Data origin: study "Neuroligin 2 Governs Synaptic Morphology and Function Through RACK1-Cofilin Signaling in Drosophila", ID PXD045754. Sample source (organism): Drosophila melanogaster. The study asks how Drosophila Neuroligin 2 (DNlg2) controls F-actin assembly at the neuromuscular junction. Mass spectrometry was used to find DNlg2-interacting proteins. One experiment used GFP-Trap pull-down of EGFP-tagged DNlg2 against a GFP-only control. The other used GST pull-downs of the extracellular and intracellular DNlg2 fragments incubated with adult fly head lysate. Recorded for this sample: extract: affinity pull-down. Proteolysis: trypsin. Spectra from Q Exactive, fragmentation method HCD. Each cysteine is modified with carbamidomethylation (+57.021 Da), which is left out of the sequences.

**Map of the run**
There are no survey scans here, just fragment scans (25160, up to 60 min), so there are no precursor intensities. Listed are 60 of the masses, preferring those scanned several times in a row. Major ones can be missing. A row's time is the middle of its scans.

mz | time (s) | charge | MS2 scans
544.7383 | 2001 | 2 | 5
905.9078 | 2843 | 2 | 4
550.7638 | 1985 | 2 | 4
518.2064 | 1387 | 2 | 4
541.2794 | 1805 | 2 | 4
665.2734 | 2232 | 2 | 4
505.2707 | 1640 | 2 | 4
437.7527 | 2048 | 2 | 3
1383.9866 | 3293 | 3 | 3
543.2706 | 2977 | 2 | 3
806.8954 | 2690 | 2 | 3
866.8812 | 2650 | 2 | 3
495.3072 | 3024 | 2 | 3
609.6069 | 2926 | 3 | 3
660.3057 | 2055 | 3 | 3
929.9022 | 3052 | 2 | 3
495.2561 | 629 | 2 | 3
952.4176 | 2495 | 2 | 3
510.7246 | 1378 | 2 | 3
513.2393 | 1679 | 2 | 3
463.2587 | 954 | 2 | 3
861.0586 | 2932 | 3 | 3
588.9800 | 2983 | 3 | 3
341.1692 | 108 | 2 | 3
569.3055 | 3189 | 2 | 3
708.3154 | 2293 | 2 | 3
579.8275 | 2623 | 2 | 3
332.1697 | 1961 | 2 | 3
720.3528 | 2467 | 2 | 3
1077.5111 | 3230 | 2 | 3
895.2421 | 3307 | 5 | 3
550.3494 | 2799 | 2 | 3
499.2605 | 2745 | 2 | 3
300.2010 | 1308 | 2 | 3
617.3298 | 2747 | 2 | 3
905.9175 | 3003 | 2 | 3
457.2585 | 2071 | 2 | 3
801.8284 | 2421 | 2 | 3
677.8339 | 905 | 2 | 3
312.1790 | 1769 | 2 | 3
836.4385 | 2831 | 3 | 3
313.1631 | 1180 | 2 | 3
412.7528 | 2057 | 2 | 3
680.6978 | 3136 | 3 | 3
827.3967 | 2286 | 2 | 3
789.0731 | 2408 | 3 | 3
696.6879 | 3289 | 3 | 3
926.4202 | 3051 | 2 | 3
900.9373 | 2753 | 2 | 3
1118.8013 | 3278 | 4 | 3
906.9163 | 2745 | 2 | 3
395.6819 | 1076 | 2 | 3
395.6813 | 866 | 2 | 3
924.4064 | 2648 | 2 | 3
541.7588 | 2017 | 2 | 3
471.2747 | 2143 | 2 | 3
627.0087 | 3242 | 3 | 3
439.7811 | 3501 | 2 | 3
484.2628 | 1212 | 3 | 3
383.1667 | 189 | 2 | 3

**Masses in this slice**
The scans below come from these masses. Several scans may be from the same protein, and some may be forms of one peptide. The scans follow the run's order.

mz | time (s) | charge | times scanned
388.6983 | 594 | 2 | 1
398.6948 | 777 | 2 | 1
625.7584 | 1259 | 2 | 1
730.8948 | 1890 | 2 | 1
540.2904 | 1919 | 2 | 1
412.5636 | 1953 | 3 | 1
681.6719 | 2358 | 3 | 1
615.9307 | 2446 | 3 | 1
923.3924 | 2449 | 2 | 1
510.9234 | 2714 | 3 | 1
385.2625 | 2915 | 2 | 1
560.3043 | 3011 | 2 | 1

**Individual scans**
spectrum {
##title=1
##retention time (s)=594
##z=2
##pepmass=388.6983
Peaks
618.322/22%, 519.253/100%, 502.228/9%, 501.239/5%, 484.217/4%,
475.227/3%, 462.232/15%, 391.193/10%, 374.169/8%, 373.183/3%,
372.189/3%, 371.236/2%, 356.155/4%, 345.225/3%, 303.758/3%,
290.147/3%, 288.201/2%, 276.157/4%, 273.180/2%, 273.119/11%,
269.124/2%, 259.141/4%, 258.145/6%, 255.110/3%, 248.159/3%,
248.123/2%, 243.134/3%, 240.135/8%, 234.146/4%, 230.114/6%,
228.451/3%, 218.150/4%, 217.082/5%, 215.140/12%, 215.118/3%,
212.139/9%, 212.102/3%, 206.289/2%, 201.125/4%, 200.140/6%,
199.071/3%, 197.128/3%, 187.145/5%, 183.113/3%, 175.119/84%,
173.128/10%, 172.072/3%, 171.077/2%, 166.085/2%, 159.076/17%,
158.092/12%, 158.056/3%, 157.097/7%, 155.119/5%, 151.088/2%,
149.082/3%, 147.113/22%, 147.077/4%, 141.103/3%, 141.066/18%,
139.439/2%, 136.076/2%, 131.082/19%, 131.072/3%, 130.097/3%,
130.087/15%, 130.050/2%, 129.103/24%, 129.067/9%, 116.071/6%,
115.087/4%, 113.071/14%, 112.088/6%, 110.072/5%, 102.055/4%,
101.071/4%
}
Hits:
  GTVGATDR, 0.99
Identified fragments: 101.071 int. GA-CO | 112.088 immonium R-NH3 | 129.067 int. GA | 129.103 int. VG-CO | 131.082 a2 | 141.066 b2-H2O | 157.097 int. VG | 158.092 y1-NH3 | 159.076 b2 | 173.128 int. TV-CO | 175.119 y1 | 183.113 int. TV-H2O | 199.071 int. TD-H2O | 201.125 int. TV | 212.102 int. GAT-H2O | 217.082 int. TD | 230.114 int. GAT | 240.135 b3-H2O | 258.145 b3 | 273.119 y2-NH3 | 290.147 y2 | 373.183 y3-H2O | 374.169 y3-NH3 | 391.193 y3 | 462.232 y4 | 501.239 y5-H2O | 502.228 y5-NH3 | 519.253 y5 | 618.322 y6

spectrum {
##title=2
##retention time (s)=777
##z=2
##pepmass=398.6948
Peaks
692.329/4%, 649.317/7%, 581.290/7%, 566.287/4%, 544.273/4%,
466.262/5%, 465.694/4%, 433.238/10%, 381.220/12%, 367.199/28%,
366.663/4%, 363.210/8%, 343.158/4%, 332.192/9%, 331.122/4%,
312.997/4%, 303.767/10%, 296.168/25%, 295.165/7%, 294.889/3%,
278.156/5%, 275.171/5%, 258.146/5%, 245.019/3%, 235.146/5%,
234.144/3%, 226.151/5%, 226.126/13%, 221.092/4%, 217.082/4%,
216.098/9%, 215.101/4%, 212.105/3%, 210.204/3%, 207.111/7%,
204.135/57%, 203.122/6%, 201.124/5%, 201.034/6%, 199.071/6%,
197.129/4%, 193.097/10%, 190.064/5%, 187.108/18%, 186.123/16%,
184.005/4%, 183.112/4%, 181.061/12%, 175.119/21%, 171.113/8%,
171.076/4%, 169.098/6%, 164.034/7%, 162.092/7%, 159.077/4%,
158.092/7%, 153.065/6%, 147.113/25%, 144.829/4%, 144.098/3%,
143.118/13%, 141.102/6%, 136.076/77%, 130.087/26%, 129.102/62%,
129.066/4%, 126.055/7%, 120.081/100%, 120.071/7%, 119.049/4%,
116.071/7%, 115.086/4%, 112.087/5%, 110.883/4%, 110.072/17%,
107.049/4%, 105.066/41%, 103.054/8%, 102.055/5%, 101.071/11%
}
Hits:
  SQDVYGK, 0.98
Identified fragments: 101.071 immonium Q | 129.102 y1-H2O | 130.087 y1-NH3 | 136.076 immonium Y | 147.113 y1 | 186.123 y2-H2O | 187.108 y2-NH3 | 199.071 b2-NH3 | 204.135 y2 | 216.098 b2 | 331.122 b3 | 343.158 int. QDV | 367.199 y3 | 466.262 y4 | 581.290 y5 | 692.329 y6-NH3

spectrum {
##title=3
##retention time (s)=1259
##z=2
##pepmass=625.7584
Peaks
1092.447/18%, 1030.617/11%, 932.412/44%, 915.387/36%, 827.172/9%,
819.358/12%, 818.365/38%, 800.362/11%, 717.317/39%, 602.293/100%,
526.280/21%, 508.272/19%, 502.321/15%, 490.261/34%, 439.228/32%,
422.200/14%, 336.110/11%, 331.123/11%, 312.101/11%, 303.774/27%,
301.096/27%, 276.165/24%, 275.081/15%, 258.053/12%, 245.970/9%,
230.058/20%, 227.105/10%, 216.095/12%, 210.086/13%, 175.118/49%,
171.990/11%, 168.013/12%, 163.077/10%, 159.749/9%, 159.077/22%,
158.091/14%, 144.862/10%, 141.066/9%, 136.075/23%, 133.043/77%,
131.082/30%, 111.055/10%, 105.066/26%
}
Hits:
  ASCNTDYYTR, 0.99
Identified fragments: 131.082 a2 | 133.043 immonium C(cam) | 136.075 immonium Y | 141.066 b2-H2O | 158.091 y1-NH3 | 159.077 b2 | 175.118 y1 | 216.095 int. NT | 275.081 int. CN | 276.165 y2 | 301.096 b3-H2O | 331.123 int. NTD | 422.200 y3-NH3 | 439.228 y3 | 602.293 y4 | 717.317 y5 | 818.365 y6 | 915.387 y7-NH3 | 932.412 y7 | 1092.447 y8

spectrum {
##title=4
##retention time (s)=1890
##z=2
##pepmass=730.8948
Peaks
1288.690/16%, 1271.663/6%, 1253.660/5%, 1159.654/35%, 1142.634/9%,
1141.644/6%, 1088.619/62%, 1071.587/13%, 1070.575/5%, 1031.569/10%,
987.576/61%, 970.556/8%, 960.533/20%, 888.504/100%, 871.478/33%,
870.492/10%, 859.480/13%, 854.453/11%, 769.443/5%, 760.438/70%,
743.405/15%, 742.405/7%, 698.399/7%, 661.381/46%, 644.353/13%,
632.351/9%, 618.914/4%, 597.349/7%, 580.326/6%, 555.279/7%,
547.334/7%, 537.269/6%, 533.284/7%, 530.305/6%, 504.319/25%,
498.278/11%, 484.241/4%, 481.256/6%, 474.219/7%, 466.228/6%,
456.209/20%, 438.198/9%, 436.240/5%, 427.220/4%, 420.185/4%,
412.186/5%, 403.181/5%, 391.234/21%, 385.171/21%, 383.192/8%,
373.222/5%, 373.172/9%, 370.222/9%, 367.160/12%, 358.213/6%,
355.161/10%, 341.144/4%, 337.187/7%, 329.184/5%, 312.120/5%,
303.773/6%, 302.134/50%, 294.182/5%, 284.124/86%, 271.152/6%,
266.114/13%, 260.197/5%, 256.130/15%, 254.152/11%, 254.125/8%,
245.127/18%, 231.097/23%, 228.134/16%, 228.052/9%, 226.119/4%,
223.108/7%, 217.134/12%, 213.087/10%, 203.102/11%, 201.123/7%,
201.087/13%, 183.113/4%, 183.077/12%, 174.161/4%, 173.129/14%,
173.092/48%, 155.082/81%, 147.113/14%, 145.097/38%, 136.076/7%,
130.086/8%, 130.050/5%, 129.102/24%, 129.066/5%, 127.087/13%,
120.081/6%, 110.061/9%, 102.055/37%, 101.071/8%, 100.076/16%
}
Hits:
  ATEATVQVNRPFK, 0.99
Identified fragments: 101.071 immonium Q | 102.055 immonium E | 120.081 immonium F | 129.102 y1-H2O | 130.086 y1-NH3 | 145.097 a2 | 147.113 y1 | 155.082 b2-H2O | 173.092 b2 | 173.129 int. TV-CO | 183.077 int. EA-H2O | 183.113 int. TV-H2O | 201.087 int. EA | 201.123 int. TV | 203.102 int. TE-CO | 213.087 int. TE-H2O | 217.134 int. PF-CO | 228.134 int. VQ | 231.097 int. TE | 245.127 int. PF | 271.152 int. NR | 284.124 b3-H2O | 294.182 y2 | 302.134 b3 | 329.184 int. TVQ | 355.161 b4-H2O | 370.222 int. VNR | 373.172 b4 | 373.222 y3-H2O | 391.234 y3 | 403.181 int. TEAT | 436.240 y7-NH3++ | 456.209 b5-H2O | 474.219 b5 | 498.278 int. QVNR | 530.305 y4-NH3 | 547.334 y4 | 555.279 b6-H2O | 580.326 y10++ | 644.353 y5-NH3 | 661.381 y5 | 760.438 y6 | 871.478 y7-NH3 | 888.504 y7 | 970.556 y8-NH3 | 987.576 y8 | 1070.575 b10 | 1071.587 y9-NH3 | 1088.619 y9 | 1141.644 y10-H2O | 1142.634 y10-NH3 | 1159.654 y10 | 1271.663 y11-NH3 | 1288.690 y11

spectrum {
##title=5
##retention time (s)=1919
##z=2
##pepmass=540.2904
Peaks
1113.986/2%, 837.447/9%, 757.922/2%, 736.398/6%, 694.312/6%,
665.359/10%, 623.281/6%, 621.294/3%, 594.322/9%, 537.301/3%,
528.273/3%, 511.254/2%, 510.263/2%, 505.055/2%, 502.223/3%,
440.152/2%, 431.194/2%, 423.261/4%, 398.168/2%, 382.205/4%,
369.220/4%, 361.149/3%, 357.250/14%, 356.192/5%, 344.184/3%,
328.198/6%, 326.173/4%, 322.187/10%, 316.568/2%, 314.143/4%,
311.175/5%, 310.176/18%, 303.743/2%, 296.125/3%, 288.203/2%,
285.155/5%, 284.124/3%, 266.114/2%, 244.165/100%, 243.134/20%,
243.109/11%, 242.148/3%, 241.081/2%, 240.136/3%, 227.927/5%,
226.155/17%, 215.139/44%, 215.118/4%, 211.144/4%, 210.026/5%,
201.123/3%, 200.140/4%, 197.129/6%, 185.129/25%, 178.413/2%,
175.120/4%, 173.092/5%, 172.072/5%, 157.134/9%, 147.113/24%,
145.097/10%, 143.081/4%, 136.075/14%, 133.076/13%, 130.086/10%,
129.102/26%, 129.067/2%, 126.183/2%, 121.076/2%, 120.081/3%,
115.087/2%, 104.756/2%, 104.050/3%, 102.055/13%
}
Hits:
  LETAAGNLYK, 0.99
Identified fragments: 102.055 immonium E | 129.102 y1-H2O | 130.086 y1-NH3 | 136.075 immonium Y | 147.113 y1 | 215.139 a2 | 243.109 int. AGN | 243.134 b2 | 285.155 int. GNL | 310.176 y2 | 314.143 int. AAGN | 326.173 b3-H2O | 344.184 b3 | 356.192 int. AGNL | 423.261 y3 | 537.301 y4 | 594.322 y5 | 665.359 y6 | 736.398 y7 | 837.447 y8

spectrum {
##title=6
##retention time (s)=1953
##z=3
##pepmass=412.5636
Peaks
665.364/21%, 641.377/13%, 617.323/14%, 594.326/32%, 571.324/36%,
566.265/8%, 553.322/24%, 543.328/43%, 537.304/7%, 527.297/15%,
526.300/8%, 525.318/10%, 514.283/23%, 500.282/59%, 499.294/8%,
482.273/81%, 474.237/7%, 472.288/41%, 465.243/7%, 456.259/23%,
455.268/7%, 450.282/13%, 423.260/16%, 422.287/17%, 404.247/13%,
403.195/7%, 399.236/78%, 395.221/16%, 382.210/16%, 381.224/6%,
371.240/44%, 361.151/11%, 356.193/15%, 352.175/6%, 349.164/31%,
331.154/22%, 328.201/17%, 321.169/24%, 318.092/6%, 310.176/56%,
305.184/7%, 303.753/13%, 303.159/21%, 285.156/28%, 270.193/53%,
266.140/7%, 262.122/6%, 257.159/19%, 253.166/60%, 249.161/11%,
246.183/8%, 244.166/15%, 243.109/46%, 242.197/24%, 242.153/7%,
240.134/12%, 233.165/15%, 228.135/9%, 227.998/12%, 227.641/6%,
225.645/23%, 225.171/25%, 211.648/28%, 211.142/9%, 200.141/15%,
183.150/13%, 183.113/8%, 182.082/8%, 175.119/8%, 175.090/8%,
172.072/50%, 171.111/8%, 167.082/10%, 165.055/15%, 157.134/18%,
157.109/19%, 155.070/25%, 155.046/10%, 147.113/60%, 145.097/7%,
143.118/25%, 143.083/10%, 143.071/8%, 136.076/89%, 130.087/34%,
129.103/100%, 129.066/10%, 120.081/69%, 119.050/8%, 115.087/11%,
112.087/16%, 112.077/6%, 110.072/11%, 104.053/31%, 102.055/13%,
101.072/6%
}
Relative to scan 5, this peptide measures about 156.10 Da heavier. Shared peaks include scan 5's y1, y2, y3, y4, y5 and y6. Moved by the same mass: scan 5's b2 to 399.236 (b3 here), b3 to 500.282 (b4 here).
Hits:
  RLETAAGNLYK, 0.99
Identified fragments: 102.055 immonium E | 112.087 immonium R-NH3 | 129.103 y1-H2O | 130.087 y1-NH3 | 136.076 immonium Y | 147.113 y1 | 242.197 a2 | 243.109 int. AGN | 253.166 b2-NH3 | 270.193 b2 | 285.156 int. GNL | 310.176 y2 | 356.193 int. AGNL | 371.240 a3 | 381.224 b3-H2O | 382.210 b3-NH3 | 399.236 b3 | 423.260 y3 | 472.288 a4 | 482.273 b4-H2O | 500.282 b4 | 537.304 y4 | 543.328 a5 | 571.324 b5 | 594.326 y5 | 665.364 y6

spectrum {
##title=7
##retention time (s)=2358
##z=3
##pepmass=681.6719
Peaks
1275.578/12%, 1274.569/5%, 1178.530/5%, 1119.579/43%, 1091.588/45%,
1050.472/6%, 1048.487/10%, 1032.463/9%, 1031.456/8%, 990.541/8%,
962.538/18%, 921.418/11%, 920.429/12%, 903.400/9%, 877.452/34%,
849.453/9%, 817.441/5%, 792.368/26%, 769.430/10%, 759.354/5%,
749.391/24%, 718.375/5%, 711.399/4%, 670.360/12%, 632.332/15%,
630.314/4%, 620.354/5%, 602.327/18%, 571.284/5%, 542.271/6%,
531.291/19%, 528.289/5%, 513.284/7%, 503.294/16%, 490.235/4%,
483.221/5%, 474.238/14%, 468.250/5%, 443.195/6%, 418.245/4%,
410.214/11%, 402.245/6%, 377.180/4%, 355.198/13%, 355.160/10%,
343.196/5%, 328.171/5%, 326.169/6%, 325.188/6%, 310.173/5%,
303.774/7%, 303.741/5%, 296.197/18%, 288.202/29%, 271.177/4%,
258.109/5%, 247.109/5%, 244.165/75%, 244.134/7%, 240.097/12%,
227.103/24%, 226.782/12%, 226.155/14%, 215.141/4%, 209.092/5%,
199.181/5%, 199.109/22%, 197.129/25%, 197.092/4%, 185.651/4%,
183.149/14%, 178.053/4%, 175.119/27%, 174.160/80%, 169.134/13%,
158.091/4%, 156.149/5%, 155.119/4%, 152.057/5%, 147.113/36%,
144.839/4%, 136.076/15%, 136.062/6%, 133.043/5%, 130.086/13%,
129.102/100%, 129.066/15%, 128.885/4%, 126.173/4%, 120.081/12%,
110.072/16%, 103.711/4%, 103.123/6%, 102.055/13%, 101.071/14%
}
Hits:
  KVDMPVVPEQQCETNLR, 0.99
Identified fragments: 101.071 immonium Q | 102.055 immonium E | 133.043 immonium C(cam) | 158.091 y1-NH3 | 175.119 y1 | 271.177 y2-NH3 | 288.202 y2 | 325.188 b3-H2O | 326.169 b3-NH3 | 343.196 b3 | 402.245 y3 | 474.238 b4 | 503.294 y4 | 571.284 b5 | 632.332 y5 | 670.360 b6 | 769.430 b7 | 792.368 y6 | 849.453 b8-NH3 | 903.400 y7-NH3 | 920.429 y7 | 1031.456 y8-NH3 | 1032.463 y8-NH3 13C | 1048.487 y8 | 1274.569 y10

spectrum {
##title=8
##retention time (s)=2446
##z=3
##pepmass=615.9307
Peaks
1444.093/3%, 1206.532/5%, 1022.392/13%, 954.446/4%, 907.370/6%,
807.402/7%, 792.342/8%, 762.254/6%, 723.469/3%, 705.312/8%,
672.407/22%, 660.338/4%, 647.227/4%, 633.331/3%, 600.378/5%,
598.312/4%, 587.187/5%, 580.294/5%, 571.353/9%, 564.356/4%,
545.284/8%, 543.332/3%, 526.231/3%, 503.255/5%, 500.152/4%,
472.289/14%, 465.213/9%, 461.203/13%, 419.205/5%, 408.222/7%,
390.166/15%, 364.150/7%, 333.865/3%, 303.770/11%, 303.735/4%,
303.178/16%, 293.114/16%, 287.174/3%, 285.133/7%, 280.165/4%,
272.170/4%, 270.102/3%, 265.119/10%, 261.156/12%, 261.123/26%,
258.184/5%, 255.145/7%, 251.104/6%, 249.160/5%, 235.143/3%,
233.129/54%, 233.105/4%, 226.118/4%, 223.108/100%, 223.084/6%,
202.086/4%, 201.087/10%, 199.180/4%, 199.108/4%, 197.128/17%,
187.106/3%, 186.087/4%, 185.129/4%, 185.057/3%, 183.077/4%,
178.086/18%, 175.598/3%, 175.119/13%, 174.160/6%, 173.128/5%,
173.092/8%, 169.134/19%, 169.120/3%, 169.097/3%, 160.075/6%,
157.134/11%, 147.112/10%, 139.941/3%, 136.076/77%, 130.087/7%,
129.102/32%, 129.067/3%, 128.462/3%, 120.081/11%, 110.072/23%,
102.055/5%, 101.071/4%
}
Hits:
  SYPYEAIDDSCHFNK, 0.99
Identified fragments: 102.055 immonium E | 110.072 immonium H | 120.081 immonium F | 129.102 y1-H2O | 130.087 y1-NH3 | 136.076 immonium Y | 147.112 y1 | 223.108 a2 | 251.104 b2 | 261.156 y2 | 364.150 int. YEA | 390.166 int. PYE | 408.222 y3 | 461.203 int. PYEA | 500.152 int. DSCH | 545.284 y4 | 705.312 y5 | 792.342 y6 | 907.370 y7 | 1022.392 y8 | 1206.532 y10

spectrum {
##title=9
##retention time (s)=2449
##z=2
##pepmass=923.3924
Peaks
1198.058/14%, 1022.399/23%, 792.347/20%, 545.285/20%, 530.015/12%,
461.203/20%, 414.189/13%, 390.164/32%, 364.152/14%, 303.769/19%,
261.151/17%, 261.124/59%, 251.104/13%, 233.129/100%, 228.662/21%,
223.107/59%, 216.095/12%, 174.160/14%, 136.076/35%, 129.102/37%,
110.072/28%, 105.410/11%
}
Same neutral mass as scan 8, in a different charge state and at about the same time. Recurring here: that scan's b2, y4, y6 and y8.
Hits:
  SYPYEAIDDSCHFNK, 0.90
Identified fragments: 110.072 immonium H | 129.102 y1-H2O | 136.076 immonium Y | 223.107 a2 | 251.104 b2 | 364.152 int. YEA | 390.164 int. PYE | 461.203 int. PYEA | 545.285 y4 | 792.347 y6 | 1022.399 y8

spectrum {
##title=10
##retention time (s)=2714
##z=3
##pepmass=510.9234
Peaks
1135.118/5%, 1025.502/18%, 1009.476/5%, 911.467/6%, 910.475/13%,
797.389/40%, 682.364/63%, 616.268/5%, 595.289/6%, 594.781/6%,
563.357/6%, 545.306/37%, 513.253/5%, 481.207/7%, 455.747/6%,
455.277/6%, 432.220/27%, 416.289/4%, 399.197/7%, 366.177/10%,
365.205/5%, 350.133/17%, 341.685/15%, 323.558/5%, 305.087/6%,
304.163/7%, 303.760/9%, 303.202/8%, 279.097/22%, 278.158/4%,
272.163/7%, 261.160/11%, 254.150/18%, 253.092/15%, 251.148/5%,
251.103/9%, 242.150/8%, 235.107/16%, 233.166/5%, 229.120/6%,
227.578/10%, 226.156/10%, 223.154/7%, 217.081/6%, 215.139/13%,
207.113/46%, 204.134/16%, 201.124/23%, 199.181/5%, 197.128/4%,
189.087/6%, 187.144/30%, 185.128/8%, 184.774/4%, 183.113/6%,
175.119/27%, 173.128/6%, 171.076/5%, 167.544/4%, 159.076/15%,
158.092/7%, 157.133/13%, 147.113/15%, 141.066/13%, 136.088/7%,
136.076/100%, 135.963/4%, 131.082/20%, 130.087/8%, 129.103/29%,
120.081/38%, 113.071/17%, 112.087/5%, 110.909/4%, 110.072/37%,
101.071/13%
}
Hits:
  GTIAYDIDHIQER, 0.99
Identified fragments: 101.071 immonium Q | 110.072 immonium H | 112.087 immonium R-NH3 | 131.082 a2 | 136.076 immonium Y | 141.066 b2-H2O | 157.133 int. IA-CO | 158.092 y1-NH3 | 159.076 b2 | 175.119 y1 | 185.128 int. IA | 187.144 int. TI-CO | 197.128 int. TI-H2O | 201.124 int. DI-CO | 207.113 int. AY-CO | 215.139 int. TI | 229.120 int. DI | 235.107 int. AY | 242.150 int. IQ | 251.103 int. YD-CO | 253.092 int. DH | 254.150 b3-H2O | 272.163 b3 | 279.097 int. YD | 304.163 y2 | 341.685 y5++ | 350.133 int. AYD | 366.177 int. IDH | 399.197 y6++ | 432.220 y3 | 481.207 int. DIDH | 513.253 y8++ | 545.306 y4 | 594.781 y9++ | 682.364 y5 | 797.389 y6 | 910.475 y7 | 1025.502 y8

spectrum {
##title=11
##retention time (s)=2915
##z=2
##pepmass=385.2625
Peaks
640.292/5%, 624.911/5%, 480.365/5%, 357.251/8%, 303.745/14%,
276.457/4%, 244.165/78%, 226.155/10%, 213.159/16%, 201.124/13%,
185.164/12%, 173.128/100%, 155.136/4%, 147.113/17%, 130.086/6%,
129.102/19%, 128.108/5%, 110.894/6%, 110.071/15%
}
Hits:
  SLLVIPK, 0.70
Identified fragments: 129.102 y1-H2O | 130.086 y1-NH3 | 147.113 y1 | 173.128 a2 | 185.164 int. LV-CO | 201.124 b2 | 213.159 int. LV | 226.155 y2-H2O | 244.165 y2 | 357.251 y3

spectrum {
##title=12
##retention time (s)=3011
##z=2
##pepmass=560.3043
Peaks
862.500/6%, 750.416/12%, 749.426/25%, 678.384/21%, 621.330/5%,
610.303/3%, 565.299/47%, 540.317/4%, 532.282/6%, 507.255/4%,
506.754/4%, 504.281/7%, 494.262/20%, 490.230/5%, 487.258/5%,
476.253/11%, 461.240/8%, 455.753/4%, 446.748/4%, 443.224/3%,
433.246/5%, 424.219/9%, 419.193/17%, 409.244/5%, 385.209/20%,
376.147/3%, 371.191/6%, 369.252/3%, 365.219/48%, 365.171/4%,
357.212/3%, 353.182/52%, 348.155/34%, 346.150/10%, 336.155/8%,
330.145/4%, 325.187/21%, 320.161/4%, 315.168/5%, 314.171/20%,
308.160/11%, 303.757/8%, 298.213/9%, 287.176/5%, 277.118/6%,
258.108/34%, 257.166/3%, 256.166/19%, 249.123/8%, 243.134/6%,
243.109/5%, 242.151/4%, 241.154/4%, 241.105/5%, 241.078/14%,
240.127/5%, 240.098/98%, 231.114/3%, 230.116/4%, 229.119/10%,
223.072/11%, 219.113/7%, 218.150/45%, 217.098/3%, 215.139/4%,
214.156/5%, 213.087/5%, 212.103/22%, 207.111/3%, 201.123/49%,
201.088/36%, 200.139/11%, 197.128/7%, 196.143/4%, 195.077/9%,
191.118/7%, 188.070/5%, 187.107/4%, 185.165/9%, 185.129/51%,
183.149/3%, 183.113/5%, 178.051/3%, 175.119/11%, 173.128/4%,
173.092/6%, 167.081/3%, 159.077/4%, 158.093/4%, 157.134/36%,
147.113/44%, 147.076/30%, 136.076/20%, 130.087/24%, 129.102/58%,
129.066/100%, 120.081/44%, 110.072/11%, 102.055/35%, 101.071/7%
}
Hits:
  EQLAIAEFAK, 0.99
Identified fragments: 101.071 immonium Q | 102.055 a1 | 120.081 immonium F | 129.102 y1-H2O | 130.087 y1-NH3 | 147.113 y1 | 157.134 int. LA-CO | 173.092 int. AE-CO | 185.129 int. LA | 191.118 int. FA-CO | 200.139 y2-H2O | 201.088 int. AE | 201.123 y2-NH3 | 214.156 int. QL-CO | 218.150 y2 | 219.113 int. FA | 230.116 a2 | 240.098 b2-H2O | 242.151 int. QL | 249.123 int. EF-CO | 256.166 int. AIA | 258.108 b2 | 277.118 int. EF | 298.213 int. LAI | 314.171 int. IAE | 330.145 int. AEF-H2O | 348.155 int. AEF | 353.182 b3-H2O | 365.219 y3 | 369.252 int. LAIA | 371.191 b3 | 385.209 int. AIAE | 419.193 int. AEFA | 424.219 b4-H2O | 461.240 int. IAEF | 476.253 y4-H2O | 494.262 y4 | 565.299 y5 | 678.384 y6 | 749.426 y7 | 862.500 y8

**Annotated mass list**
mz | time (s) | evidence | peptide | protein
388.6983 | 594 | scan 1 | GTVGATDR | CtsL1
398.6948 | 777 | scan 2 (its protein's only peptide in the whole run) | SQDVYGK | Lsd-2 (rests on one peptide)
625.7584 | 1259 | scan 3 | ASCNTDYYTR | Pdha1
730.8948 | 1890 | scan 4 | ATEATVQVNRPFK | Pdha1
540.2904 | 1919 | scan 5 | LETAAGNLYK | Pdha1
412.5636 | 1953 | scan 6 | RLETAAGNLYK | Pdha1
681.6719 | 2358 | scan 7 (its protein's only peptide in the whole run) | KVDMPVVPEQQCETNLR | Sph35 (rests on one peptide)
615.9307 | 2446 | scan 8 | SYPYEAIDDSCHFNK | CtsL1
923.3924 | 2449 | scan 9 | SYPYEAIDDSCHFNK | CtsL1
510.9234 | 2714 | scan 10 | GTIAYDIDHIQER | Pdha1
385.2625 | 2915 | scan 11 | SLLVIPK (uncertain) | CCT1, if the peptide is right
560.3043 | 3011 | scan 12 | EQLAIAEFAK | CCT1

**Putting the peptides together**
- Scans 1, 8 and 9: 2 peptides of Cathepsin L1 (CtsL1, Q95029). These scans cover residues 241-263 of its 371 residues.
- Scans 3, 4, 5, 6 and 10: 5 peptides of Pyruvate dehydrogenase E1 component subunit alpha (Pdha1, Q7KVX1). These scans cover residues 78-90, 121-131, 284-293 and 426-438 of its 443 residues.